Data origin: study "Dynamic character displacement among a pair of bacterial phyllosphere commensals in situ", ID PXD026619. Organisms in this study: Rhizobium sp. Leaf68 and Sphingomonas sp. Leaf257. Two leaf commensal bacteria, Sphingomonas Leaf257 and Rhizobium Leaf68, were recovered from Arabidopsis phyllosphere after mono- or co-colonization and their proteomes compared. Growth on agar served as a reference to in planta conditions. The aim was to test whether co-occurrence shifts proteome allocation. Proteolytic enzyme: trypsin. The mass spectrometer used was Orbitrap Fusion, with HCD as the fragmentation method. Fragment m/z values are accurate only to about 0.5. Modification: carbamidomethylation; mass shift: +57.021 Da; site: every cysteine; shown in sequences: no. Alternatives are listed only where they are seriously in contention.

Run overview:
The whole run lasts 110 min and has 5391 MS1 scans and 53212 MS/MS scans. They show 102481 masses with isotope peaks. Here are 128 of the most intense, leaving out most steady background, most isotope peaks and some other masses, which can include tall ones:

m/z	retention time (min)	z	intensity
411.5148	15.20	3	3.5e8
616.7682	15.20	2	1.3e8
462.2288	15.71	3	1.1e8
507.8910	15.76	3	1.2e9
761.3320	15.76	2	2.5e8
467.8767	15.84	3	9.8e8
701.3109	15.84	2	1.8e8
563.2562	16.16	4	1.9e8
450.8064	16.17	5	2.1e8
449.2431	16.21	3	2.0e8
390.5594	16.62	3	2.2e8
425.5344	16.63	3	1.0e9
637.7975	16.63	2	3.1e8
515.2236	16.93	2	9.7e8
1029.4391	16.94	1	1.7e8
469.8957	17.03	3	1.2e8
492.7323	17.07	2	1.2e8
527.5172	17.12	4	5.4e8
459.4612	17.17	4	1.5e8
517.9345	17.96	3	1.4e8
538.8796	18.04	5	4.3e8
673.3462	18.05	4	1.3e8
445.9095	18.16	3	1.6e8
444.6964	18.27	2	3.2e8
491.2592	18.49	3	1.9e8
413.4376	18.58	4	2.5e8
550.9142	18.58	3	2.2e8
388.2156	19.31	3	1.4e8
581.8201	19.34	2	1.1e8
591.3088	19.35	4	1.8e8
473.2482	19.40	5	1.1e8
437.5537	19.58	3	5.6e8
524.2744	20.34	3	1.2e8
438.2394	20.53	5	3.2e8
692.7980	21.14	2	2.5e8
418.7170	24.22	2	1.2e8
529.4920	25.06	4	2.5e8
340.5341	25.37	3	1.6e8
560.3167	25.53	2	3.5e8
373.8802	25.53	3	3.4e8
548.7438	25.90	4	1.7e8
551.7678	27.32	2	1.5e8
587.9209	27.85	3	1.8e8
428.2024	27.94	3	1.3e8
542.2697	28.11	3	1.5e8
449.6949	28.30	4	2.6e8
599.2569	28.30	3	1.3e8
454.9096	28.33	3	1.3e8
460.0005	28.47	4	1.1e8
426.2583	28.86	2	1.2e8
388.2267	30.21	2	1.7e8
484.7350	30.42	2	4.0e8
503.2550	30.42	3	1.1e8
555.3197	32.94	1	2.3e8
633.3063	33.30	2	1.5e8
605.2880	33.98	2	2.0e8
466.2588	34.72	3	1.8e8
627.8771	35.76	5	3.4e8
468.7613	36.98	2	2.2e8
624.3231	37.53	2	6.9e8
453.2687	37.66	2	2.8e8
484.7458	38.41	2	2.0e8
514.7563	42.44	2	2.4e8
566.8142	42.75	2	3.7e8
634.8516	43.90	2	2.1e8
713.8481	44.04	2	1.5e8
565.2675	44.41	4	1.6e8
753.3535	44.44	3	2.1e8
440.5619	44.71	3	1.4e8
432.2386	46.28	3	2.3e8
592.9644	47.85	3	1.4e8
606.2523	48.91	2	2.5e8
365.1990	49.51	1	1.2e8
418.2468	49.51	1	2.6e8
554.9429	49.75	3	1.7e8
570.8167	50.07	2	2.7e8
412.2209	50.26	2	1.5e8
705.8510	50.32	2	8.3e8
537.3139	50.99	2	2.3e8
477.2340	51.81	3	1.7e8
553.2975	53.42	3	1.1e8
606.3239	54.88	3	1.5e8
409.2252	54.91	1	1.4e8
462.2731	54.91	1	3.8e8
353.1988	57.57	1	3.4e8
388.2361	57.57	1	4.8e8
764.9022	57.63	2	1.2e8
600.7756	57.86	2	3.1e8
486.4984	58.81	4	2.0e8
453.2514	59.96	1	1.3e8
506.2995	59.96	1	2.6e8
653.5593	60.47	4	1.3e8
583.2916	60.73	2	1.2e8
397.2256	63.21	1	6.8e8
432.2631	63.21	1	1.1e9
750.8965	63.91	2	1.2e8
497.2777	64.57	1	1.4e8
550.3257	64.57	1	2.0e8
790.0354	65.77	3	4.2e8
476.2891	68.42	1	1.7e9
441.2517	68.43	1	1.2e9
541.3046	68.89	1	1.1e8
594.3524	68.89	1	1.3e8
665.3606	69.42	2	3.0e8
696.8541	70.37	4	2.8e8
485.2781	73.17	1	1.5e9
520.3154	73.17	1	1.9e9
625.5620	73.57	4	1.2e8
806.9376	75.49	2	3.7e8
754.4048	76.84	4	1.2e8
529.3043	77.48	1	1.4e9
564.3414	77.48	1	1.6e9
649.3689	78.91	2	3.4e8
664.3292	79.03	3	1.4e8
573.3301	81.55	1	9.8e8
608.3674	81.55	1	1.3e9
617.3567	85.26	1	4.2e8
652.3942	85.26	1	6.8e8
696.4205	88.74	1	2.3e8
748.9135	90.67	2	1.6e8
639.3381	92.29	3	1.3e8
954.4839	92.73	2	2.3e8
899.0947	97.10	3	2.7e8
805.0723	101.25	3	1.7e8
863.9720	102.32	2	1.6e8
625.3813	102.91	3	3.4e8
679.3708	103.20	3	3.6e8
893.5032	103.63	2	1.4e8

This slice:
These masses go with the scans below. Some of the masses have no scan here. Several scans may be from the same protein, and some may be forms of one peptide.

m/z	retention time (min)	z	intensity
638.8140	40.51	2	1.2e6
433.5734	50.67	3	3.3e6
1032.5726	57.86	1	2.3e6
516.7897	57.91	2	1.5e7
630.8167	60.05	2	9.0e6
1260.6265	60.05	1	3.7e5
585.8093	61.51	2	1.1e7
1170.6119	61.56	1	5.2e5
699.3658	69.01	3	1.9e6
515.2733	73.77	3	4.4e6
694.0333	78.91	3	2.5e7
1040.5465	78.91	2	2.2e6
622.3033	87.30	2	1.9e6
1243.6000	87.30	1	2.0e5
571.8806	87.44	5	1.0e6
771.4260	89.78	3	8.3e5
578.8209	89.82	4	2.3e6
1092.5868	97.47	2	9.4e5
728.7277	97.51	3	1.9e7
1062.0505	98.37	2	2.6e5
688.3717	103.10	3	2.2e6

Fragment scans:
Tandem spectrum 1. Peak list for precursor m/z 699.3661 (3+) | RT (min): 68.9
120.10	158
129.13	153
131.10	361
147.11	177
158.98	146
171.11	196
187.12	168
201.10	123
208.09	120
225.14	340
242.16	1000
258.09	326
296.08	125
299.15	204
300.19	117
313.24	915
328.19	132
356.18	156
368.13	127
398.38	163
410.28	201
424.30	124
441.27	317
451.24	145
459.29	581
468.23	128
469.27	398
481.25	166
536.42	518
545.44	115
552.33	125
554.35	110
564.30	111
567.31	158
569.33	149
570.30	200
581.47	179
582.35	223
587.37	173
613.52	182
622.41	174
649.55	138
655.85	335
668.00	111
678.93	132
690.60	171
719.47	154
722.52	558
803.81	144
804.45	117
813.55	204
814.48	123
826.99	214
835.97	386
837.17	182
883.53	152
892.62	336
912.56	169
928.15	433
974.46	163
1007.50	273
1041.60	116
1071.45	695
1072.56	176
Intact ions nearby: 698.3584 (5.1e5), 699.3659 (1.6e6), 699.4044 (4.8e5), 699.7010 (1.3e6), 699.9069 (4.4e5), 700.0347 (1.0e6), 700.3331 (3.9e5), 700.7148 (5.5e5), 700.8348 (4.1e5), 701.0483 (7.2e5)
Suggested sequence: IQALGGISIATPHDVAEM[+15.9949]TR - 0.99
Peak assignments:
242.16,b2
313.24,b3
1071.45,y9
722.52,y13++ or y6
536.42,y9++
928.15,y18++
835.97,y16++
225.14,b2-NH3
892.62,y17++
1072.56,y9 isotope
622.41,y11++
974.46,y8
678.93,y12++ or b14-H2O++
552.33,y4
296.08,b3-NH3

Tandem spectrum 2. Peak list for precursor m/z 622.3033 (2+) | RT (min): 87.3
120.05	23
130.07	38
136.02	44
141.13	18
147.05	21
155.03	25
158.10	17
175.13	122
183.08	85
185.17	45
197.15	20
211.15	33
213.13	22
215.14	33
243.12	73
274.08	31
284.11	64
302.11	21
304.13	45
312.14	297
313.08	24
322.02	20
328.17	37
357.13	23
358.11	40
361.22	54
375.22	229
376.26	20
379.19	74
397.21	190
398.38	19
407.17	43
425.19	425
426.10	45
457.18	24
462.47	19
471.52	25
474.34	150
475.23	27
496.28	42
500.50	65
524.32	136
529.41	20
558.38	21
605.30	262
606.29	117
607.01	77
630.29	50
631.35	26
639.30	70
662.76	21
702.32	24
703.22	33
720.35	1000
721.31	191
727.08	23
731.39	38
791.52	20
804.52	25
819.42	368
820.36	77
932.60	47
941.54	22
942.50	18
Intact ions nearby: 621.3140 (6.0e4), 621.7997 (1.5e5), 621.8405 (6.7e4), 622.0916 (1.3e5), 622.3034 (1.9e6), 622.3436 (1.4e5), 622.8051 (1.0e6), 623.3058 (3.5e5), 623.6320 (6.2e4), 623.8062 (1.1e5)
Suggested sequence: [-17.0265]-QAELVDMVAER - 0.99
Peak assignments:
720.35,y6
425.19,b4
819.42,y7
312.14,b3
605.30,y5
375.22,y3
721.31,y6 isotope
397.21,a4
474.34,y4
524.32,b5
175.13,y1
606.29,y5 isotope
183.08,b2
820.36,y7 isotope
639.30,b6
284.11,a3
932.60,y8
426.10,b4 isotope
304.13,y2
407.17,b4-H2O
496.28,a5
358.11,y3-NH3
475.23,y4 isotope
155.03,a2
702.32,y6-H2O
357.13,y3-H2O
376.26,y3 isotope
158.10,y1-NH3

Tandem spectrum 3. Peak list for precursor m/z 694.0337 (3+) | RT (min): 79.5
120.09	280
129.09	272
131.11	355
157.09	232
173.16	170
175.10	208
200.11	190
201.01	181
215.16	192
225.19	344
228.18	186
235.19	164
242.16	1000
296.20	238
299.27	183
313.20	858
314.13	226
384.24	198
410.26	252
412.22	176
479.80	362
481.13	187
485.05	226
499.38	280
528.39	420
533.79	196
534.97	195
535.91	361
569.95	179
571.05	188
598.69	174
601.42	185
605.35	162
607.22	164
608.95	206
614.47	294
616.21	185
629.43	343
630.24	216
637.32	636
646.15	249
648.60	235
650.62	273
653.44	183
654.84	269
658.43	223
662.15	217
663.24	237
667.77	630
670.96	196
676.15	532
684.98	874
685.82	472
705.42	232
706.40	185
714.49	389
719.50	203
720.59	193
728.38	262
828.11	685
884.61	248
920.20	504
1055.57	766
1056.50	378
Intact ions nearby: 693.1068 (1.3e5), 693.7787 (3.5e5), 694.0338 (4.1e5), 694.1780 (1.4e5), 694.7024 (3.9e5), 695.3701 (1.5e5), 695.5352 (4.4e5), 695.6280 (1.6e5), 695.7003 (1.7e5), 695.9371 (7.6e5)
Compared with scan 1, this peptide measures about 16.00 Da lighter. The peaks in common include scan 1's b2 and b3. Moved by the same mass, divided by the ion's charge: scan 1's y9 to 1055.57, y9++ to 528.39, y11++ to 614.47, y16++ to 828.11, y17++ to 884.61.
Suggested sequence: IQALGGISIATPHDVAEMTR - 0.99
Peak assignments:
242.16,b2
313.20,b3
1055.57,y9
828.11,y16++
920.20,y18++
528.39,y9++
714.49,y13++
1056.50,y9 isotope
479.80,y8++
614.47,y11++
884.61,y17++
296.20,b3-NH3
157.09,y1-H2O or b3++
175.10,y1
670.96,y12++
653.44,b7
607.22,y5

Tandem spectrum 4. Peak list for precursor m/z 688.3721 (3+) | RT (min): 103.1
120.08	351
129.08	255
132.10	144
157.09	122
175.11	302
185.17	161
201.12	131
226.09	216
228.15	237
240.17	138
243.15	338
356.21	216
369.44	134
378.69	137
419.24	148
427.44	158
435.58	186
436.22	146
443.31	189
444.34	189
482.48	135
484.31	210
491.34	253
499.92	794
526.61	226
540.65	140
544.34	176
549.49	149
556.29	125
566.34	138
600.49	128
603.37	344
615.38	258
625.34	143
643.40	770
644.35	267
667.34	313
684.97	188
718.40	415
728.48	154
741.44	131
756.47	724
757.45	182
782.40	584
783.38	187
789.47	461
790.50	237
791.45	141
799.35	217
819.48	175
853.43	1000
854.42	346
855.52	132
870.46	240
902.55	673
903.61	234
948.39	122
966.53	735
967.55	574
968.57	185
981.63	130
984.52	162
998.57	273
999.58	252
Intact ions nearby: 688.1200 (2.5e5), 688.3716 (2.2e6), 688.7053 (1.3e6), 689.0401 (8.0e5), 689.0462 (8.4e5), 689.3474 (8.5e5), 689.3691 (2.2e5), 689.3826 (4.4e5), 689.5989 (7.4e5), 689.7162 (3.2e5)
Suggested sequence: KQSVSILNQVLADTM[+15.9949]MLR - 0.85; alternatively KQSVSILNQVLADTMM[+15.9949]LR - 0.10
Peak assignments, assuming the first:
853.43,y7
499.92,b9++
643.40,b6
966.53,y8
756.47,b7
782.40,y6
967.55,y8 isotope
854.42,y7 isotope
667.34,y5
175.11,y1
998.57,b9
644.35,b6 isotope
615.38,a6
129.08,b2++
870.46,b8
443.31,b4
783.38,y6 isotope
757.45,b7 isotope
728.48,a7
549.49,b10++
419.24,y3
625.34,b6-H2O
566.34,y4
240.17,b2-NH3
157.09,y1-H2O

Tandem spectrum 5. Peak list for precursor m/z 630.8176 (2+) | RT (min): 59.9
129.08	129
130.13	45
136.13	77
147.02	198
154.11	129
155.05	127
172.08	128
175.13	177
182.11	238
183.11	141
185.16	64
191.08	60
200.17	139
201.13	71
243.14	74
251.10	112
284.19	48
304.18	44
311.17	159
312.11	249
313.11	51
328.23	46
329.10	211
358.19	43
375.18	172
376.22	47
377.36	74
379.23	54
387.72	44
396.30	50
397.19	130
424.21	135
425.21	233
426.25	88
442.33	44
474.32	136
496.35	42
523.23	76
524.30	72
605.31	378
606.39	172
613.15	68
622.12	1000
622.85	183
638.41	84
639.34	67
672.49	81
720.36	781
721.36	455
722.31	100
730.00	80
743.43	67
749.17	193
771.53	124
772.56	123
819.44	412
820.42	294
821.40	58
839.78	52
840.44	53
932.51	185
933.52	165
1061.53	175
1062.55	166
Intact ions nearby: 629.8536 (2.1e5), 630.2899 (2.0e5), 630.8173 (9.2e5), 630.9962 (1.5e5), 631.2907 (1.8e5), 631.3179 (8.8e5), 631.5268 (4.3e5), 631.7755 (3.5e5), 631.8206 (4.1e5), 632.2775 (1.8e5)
Compared with scan 2, this peptide measures about 17.03 Da heavier. Recurring here: that scan's y1, y2, y3, y4, y5, y6, y7 and y8. Moved by the same mass: scan 2's b2 to 200.17, b3 to 329.10, b4 to 442.33.
Suggested sequence: QAELVDMVAER - 0.99
Peak assignments:
622.12,parent-H2O++
720.36,y6
721.36,y6 isotope
819.44,y7
605.31,y5
312.11,b3-NH3
182.11,b2-H2O
425.21,b4-NH3
329.10,b3
932.51,y8
175.13,y1
1061.53,y9
606.39,y5 isotope
375.18,y3
311.17,b3-H2O
200.17,b2
474.32,y4
424.21,b4-H2O
172.08,a2
426.25,b4-NH3 isotope
638.41,b6-H2O
523.23,b5-H2O
376.22,y3 isotope
304.18,y2
442.33,b4
358.19,y3-NH3

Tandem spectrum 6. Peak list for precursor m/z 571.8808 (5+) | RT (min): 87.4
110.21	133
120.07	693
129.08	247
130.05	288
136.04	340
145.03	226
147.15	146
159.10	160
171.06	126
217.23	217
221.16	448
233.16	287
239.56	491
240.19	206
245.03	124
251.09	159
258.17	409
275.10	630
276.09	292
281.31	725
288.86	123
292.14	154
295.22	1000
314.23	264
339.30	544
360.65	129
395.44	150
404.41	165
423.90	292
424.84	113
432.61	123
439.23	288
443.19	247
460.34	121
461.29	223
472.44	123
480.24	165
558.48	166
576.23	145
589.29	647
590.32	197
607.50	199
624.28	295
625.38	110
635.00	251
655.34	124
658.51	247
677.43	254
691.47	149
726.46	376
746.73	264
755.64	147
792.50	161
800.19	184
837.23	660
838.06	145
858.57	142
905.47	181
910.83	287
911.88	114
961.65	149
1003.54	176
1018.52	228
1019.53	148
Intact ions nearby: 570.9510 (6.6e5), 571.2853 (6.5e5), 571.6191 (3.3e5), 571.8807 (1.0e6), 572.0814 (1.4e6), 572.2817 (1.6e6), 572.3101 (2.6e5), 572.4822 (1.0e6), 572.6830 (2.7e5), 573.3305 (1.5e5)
Suggested sequence: HHWQMSGATFYQLHLLLDTHYEK - 0.99
Peak assignments:
295.22,b4++
120.07,immonium F
837.23,y13++
589.29,b4
275.10,b2
339.30,y5++
258.17,y2-H2O
136.04,immonium Y
130.05,y1-NH3
439.23,y3
677.43,y5
443.19,b3-H2O
1018.52,y8
461.29,b3 or y11+++
590.32,b4 isotope
905.47,y7
404.41,b6++
792.50,y6
159.10,immonium W
691.47,y11++
1019.53,y8 isotope
755.64,y12++
147.15,y1
576.23,y4
360.65,b5++

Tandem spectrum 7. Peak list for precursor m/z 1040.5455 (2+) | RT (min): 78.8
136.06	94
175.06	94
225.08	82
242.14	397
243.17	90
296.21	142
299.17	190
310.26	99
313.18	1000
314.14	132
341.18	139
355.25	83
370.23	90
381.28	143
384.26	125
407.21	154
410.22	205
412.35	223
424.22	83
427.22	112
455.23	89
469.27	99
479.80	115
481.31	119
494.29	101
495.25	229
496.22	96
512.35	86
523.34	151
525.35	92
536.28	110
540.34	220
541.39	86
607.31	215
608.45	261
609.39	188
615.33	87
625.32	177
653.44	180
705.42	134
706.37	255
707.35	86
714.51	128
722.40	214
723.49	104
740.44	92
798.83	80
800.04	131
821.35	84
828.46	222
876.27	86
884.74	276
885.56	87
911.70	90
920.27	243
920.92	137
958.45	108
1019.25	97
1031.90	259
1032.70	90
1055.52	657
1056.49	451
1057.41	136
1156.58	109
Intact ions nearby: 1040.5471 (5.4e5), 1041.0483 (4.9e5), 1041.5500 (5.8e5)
The same neutral mass as scan 3, in a different charge state. Shared peaks include that scan's b2, b3, b7, y1, y5, y9 and y13++.
Suggested sequence: IQALGGISIATPHDVAEMTR - 0.99
Peak assignments:
313.18,b3
1055.52,y9
1056.49,y9 isotope
242.14,b2
706.37,y6
540.34,b6
607.31,y5
722.40,b8-H2O
653.44,b7
625.32,a7
407.21,y3
523.34,b6-NH3
296.21,b3-NH3
714.51,y13++
536.28,y4
1156.58,y10
958.45,y8
175.06,y1
740.44,b8
455.23,a5
541.39,b6 isotope
512.35,a6
707.35,y6 isotope
821.35,y7
225.08,b2-NH3

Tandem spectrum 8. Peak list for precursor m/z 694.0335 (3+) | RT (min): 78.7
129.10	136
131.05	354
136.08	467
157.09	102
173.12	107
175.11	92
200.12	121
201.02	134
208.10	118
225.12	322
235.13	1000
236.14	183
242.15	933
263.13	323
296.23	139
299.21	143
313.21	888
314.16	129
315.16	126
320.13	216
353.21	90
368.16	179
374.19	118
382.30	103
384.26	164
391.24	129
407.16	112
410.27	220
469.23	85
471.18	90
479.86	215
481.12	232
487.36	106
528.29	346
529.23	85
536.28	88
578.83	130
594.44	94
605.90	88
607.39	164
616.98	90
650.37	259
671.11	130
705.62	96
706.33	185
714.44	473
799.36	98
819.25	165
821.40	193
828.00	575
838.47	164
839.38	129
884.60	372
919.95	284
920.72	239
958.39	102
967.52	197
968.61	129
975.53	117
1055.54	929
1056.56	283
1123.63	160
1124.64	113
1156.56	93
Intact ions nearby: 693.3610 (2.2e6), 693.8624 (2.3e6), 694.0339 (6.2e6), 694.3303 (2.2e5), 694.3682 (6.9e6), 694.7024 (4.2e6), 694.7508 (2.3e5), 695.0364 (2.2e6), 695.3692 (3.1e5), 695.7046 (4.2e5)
The same precursor as scan 3. Recurring here: scan 3's y8++, y9, y9++, y12++, y13++, y16++, y17++ and y18++.
Suggested sequence: IQALGGISIATPHDVAEMTR - 0.99
Peak assignments:
242.15,b2
1055.54,y9
313.21,b3
828.00,y16++
714.44,y13++
884.60,y17++
528.29,y9++
225.12,b2-NH3
919.95,y18++
1056.56,y9 isotope
479.86,y8++
821.40,y7
706.33,y6
607.39,y5
578.83,y10++
671.11,y12++
407.16,y3
157.09,y1-H2O or b3++
958.39,y8
799.36,y15++
1156.56,y10
175.11,y1
536.28,y4

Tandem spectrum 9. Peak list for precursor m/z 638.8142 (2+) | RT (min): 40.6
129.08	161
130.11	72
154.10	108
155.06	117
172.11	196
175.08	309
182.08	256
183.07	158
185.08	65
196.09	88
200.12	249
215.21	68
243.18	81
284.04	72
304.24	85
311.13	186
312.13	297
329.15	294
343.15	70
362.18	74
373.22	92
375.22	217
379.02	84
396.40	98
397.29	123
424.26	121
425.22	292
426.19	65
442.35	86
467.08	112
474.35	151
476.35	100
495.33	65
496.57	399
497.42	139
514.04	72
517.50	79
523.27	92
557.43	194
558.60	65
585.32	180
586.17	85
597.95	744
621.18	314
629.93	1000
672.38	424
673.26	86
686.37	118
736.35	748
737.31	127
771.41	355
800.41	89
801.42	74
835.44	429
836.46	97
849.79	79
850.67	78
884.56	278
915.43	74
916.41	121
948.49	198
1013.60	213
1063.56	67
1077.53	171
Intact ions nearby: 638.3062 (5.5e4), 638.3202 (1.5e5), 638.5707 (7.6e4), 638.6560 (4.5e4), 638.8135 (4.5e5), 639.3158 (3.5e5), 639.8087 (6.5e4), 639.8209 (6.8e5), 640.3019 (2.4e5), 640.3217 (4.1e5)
Compared with scan 5, this peptide measures about 15.99 Da heavier. Shared peaks include scan 5's b2, b3, b4, y1, y2, y3 and y4. Shifted by that mass: that scan's y5 to 621.18, y6 to 736.35, y7 to 835.44, y8 to 948.49, y9 to 1077.53.
Suggested sequence: QAELVDM[+15.9949]VAER - 0.99
Peak assignments:
629.93,parent-H2O++
736.35,y6
835.44,y7
621.18,y5
175.08,y1
312.13,b3-NH3
329.15,b3
425.22,b4-NH3
182.08,b2-H2O
200.12,b2
375.22,y3
948.49,y8
172.11,a2
311.13,b3-H2O
1077.53,y9
474.35,y4
737.31,y6 isotope
424.26,b4-H2O
836.46,y7 isotope
523.27,b5-H2O
442.35,b4
304.24,y2
426.19,b4-NH3 isotope

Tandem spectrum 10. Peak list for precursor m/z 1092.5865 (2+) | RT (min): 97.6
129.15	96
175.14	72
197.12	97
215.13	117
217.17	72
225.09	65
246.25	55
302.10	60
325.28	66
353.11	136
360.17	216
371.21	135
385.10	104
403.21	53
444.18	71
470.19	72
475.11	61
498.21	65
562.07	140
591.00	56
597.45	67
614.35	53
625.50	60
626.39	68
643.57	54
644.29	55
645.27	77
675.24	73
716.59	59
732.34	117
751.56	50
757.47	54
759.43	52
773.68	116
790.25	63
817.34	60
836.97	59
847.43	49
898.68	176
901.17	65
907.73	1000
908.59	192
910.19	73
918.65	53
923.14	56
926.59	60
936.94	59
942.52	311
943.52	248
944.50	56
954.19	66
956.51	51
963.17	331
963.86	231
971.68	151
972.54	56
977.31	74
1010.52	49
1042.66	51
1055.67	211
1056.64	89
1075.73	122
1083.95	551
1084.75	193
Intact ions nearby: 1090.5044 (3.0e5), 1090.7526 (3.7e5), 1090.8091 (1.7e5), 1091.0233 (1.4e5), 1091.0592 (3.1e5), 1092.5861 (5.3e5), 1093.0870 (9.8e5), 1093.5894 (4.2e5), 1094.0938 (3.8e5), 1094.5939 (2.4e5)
Suggested sequence: EIQPFGTLKDLPLGLSDNAR - 0.99
Peak assignments:
907.73,y17++
1083.95,parent-H2O++
942.52,y9
360.17,y3
1055.67,y10
898.68,y17-H2O++
971.68,y18++
353.11,b3-H2O
371.21,b3
732.34,y7
215.13,a2
1056.64,y10 isotope
675.24,y6
175.14,y1
597.45,b5-H2O
225.09,b2-H2O
475.11,y4
644.29,a6
246.25,y2

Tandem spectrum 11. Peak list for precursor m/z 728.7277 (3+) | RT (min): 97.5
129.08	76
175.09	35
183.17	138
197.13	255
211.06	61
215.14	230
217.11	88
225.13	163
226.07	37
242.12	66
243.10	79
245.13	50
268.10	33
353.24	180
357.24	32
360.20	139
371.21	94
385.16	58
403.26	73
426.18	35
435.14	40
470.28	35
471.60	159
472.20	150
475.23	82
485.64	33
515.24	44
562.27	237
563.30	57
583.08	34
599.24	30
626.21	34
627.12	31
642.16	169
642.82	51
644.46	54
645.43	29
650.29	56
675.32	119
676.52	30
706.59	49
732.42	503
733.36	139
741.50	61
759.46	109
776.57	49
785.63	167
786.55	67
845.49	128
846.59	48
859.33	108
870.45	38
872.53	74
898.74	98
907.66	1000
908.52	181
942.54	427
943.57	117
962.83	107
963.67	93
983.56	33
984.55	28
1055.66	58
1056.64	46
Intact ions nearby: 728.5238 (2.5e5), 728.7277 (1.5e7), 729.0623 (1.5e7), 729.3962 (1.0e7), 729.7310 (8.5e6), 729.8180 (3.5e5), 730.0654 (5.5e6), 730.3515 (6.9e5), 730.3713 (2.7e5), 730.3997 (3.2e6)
Same neutral mass as scan 10, at another charge and at about the same time. Shared peaks include scan 10's y1, y3, y4, y6, y7, y9, y10 and y17++.
Suggested sequence: EIQPFGTLKDLPLGLSDNAR - 0.99
Peak assignments:
907.66,y17++
732.42,y7
942.54,y9
562.27,y5
215.14,a2
353.24,b3-H2O
785.63,y15++
225.13,b2-H2O
471.60,y13+++ or y9++
360.20,y3
733.36,y7 isotope
845.49,y8
675.32,y6
943.57,y9 isotope
859.33,y16++
898.74,y17-H2O++
371.21,b3
475.23,y4
243.10,b2
1055.66,y10
563.30,y5 isotope
706.59,y13++
846.59,y8 isotope
1056.64,y10 isotope
175.09,y1
676.52,y6 isotope

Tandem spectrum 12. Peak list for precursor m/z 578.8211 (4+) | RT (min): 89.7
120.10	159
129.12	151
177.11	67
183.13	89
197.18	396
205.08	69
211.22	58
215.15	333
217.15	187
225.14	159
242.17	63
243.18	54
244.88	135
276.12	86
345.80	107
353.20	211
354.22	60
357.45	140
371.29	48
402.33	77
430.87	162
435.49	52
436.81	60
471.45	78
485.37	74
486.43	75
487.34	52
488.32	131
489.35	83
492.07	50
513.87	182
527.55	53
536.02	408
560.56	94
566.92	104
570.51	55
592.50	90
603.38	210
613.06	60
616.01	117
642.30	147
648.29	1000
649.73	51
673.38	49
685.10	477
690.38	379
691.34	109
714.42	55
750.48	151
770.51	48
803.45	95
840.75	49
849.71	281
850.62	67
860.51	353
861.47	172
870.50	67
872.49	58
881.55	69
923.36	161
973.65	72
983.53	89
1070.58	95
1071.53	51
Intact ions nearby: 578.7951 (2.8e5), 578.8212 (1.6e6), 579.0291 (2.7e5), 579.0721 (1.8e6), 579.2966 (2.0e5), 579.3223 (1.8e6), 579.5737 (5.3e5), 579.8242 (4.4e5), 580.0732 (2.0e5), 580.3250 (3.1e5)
Against scan 11, this peptide measures about 128.09 Da heavier. Shared peaks include that scan's b3. Moved by the same mass: scan 11's y3 to 488.32 (y4 here), y4 to 603.38 (y5 here), y5 to 690.38 (y6 here), y6 to 803.45 (y7 here), y7 to 860.51 (y8 here).
Suggested sequence: EIQPFGTLKDLPLGLSDNARK - 0.99
Peak assignments:
648.29,y18+++
536.02,y10++
690.38,y6
860.51,y8
215.15,a2
849.71,y16++
353.20,b3-H2O
603.38,y5
861.47,y8 isotope
430.87,y8++
923.36,y17++
120.10,immonium F
225.14,b2-H2O
129.12,y1-H2O
244.88,y4++
488.32,y4
616.01,y17+++
691.34,y6 isotope
345.80,y6++
566.92,y16+++
1070.58,y10
803.45,y7
592.50,y11++
402.33,y7++
973.65,y9
1071.53,y10 isotope
673.38,y6-NH3
371.29,b3
770.51,y14++

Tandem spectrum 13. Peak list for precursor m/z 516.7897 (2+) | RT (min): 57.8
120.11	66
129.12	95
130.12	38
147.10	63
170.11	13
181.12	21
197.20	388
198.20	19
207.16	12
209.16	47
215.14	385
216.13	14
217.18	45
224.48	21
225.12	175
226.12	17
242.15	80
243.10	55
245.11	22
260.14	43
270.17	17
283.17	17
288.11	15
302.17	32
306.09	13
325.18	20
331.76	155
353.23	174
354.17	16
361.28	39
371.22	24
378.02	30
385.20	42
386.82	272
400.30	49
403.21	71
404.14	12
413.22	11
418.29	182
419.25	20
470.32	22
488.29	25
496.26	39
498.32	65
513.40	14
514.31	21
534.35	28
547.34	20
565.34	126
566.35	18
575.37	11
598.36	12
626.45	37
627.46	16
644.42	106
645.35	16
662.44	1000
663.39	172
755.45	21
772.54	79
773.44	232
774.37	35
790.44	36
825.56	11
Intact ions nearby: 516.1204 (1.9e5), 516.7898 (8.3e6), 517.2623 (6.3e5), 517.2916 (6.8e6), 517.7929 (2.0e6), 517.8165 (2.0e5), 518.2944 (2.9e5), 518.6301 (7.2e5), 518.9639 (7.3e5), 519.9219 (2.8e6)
Suggested sequence: EIQPFGTLK - 0.99
Peak assignments:
662.44,y6
215.14,a2
386.82,y7-H2O++
773.44,b7 or y7-NH3
418.29,y4
225.12,b2-H2O
353.23,b3-H2O
663.39,y6 isotope
331.76,y6++
565.34,y5
644.42,y6-H2O
129.12,y1-H2O
242.15,y2-H2O
772.54,y7-H2O
120.11,immonium F
147.10,y1
400.30,y4-H2O
260.14,y2
361.28,y3
790.44,y7
371.22,b3
755.45,b7-H2O
419.25,y4 isotope
547.34,y5-H2O
566.35,y5 isotope

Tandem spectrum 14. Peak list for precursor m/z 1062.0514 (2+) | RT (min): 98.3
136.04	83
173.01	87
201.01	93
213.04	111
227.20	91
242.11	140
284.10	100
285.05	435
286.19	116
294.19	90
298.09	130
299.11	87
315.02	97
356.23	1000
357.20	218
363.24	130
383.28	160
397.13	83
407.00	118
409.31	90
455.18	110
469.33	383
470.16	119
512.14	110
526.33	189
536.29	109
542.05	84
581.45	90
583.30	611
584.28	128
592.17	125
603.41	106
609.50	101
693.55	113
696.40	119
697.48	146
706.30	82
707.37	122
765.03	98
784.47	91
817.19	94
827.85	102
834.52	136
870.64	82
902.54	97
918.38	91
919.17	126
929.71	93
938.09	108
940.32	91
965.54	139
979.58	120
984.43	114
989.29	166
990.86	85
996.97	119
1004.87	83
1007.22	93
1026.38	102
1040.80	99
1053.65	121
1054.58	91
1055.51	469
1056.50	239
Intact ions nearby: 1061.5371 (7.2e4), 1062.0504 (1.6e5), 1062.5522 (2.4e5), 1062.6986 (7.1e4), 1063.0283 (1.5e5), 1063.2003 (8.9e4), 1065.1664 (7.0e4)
Compared with scan 3, this peptide measures about 43.01 Da heavier. Recurring here: that scan's y9. Moved by the same mass: that scan's b2 to 285.05, b3 to 356.23, b7 to 696.40.
Suggested sequence: [+43.0058]-IQALGGISIATPHDVAEMTR - 0.90
Peak assignments:
356.23,b3
583.30,b6
1055.51,y9
285.05,b2
469.33,b4
1056.50,y9 isotope
357.20,b3 isotope
526.33,b5
584.28,b6 isotope
696.40,b7
470.16,b4 isotope
536.29,y4
706.30,y6

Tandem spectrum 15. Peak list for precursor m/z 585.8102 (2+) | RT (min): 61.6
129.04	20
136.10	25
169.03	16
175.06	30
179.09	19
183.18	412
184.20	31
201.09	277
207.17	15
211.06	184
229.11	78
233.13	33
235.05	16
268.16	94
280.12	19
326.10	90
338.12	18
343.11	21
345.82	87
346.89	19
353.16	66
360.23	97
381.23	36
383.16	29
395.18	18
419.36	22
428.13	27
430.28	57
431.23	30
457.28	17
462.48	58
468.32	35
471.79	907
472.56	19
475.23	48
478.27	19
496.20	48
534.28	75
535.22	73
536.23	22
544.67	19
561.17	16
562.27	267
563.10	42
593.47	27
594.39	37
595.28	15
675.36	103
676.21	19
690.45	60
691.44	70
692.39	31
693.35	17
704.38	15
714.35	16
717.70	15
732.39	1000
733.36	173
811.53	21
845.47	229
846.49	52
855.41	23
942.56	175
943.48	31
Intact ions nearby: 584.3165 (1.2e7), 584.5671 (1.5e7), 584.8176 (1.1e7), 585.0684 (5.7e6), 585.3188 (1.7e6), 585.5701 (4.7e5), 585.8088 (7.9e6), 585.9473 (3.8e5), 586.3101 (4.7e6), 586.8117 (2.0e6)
Relative to scan 10, the neutral mass is about 1013.55 Da lighter. Shared peaks include scan 10's y1, y3, y4, y6, y7 and y9.
Suggested sequence: DLPLGLSDNAR - 0.99
Peak assignments:
732.39,y7
471.79,y9++
201.09,a2
562.27,y5
845.47,y8
211.06,b2-H2O
942.56,y9
733.36,y7 isotope
675.36,y6
360.23,y3
326.10,b3
846.49,y8 isotope
496.20,b5
475.23,y4
563.10,y5 isotope
468.32,a5
943.48,y9 isotope
175.06,y1
811.53,b8
343.11,y3-NH3
676.21,y6 isotope

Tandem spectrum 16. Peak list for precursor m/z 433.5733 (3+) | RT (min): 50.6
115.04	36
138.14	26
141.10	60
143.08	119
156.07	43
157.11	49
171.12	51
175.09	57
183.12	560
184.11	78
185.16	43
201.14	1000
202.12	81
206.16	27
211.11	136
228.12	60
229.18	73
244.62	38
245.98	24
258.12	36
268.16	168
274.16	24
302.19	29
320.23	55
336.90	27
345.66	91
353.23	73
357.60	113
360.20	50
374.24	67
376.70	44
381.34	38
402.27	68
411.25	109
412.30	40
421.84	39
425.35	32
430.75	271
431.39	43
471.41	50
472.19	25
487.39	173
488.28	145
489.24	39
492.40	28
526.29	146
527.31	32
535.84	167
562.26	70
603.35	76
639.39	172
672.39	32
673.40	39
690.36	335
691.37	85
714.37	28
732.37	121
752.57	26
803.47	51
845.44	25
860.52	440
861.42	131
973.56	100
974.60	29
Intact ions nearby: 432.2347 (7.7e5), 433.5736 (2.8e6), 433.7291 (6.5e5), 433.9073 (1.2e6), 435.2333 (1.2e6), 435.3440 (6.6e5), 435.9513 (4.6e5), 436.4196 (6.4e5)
Relative to scan 15, the neutral mass is about 128.09 Da heavier. Shifted by that mass: that scan's y3 to 488.28 (y4 here), y4 to 603.35 (y5 here), y5 to 690.36 (y6 here), y6 to 803.47 (y7 here), y7 to 860.52 (y8 here).
Suggested sequence: DLPLGLSDNARK - 0.99
Peak assignments:
201.14,a2
860.52,y8
690.36,y6
430.75,y8++
487.39,y9++
535.84,y10++
488.28,y4
211.11,b2-H2O
861.42,y8 isotope
357.60,y10+++
411.25,a4
973.56,y9
345.66,y6++
691.37,y6 isotope
603.35,y5
229.18,b2
402.27,y7++
374.24,y3
803.47,y7
489.24,y4 isotope
244.62,y4++
672.39,y6-H2O
302.19,y5++
974.60,y9 isotope

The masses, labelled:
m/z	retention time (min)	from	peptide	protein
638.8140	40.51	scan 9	QAELVDM[+15.9949]VAER	DNA starvation/stationary phase protection protein (A0ABU5LKJ4)
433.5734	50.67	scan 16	DLPLGLSDNARK	DNA starvation/stationary phase protection protein (A0ABU5LKJ4)
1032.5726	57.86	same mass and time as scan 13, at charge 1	EIQPFGTLK	DNA starvation/stationary phase protection protein (A0ABU5LKJ4)
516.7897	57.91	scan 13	EIQPFGTLK	DNA starvation/stationary phase protection protein (A0ABU5LKJ4)
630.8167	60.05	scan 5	QAELVDMVAER	DNA starvation/stationary phase protection protein (A0ABU5LKJ4)
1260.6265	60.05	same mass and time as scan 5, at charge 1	QAELVDMVAER	DNA starvation/stationary phase protection protein (A0ABU5LKJ4)
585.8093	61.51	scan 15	DLPLGLSDNAR	DNA starvation/stationary phase protection protein (A0ABU5LKJ4)
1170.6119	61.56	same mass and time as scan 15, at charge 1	DLPLGLSDNAR	DNA starvation/stationary phase protection protein (A0ABU5LKJ4)
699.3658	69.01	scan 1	IQALGGISIATPHDVAEM[+15.9949]TR	DNA starvation/stationary phase protection protein (A0ABU5LKJ4)
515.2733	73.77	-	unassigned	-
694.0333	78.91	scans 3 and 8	IQALGGISIATPHDVAEMTR	DNA starvation/stationary phase protection protein (A0ABU5LKJ4)
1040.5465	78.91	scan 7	IQALGGISIATPHDVAEMTR	DNA starvation/stationary phase protection protein (A0ABU5LKJ4)
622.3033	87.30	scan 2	[-17.0265]-QAELVDMVAER	DNA starvation/stationary phase protection protein (A0ABU5LKJ4)
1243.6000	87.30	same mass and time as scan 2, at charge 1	[-17.0265]-QAELVDMVAER	DNA starvation/stationary phase protection protein (A0ABU5LKJ4)
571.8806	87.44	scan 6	HHWQMSGATFYQLHLLLDTHYEK	DNA starvation/stationary phase protection protein (A0ABU5LKJ4)
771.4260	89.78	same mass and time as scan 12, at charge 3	EIQPFGTLKDLPLGLSDNARK	DNA starvation/stationary phase protection protein (A0ABU5LKJ4)
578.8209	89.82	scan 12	EIQPFGTLKDLPLGLSDNARK	DNA starvation/stationary phase protection protein (A0ABU5LKJ4)
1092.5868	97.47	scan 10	EIQPFGTLKDLPLGLSDNAR	DNA starvation/stationary phase protection protein (A0ABU5LKJ4)
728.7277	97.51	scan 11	EIQPFGTLKDLPLGLSDNAR	DNA starvation/stationary phase protection protein (A0ABU5LKJ4)
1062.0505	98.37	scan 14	[+43.0058]-IQALGGISIATPHDVAEMTR	DNA starvation/stationary phase protection protein (A0ABU5LKJ4)
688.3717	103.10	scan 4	KQSVSILNQVLADTM[+15.9949]MLR (site uncertain)	DNA starvation/stationary phase protection protein (A0ABU5LKJ4)

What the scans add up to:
- Scans 1, 2, 3, 4, 5, 6, 7, 8, 9, 10, 11, 12, 13, 14, 15 and 16: 9 peptides of DNA starvation/stationary phase protection protein (N4G62_00240, A0ABU5LKJ4, Sphingomonas sanguinis). These scans cover residues 17-54 and 60-113 of its 189 residues.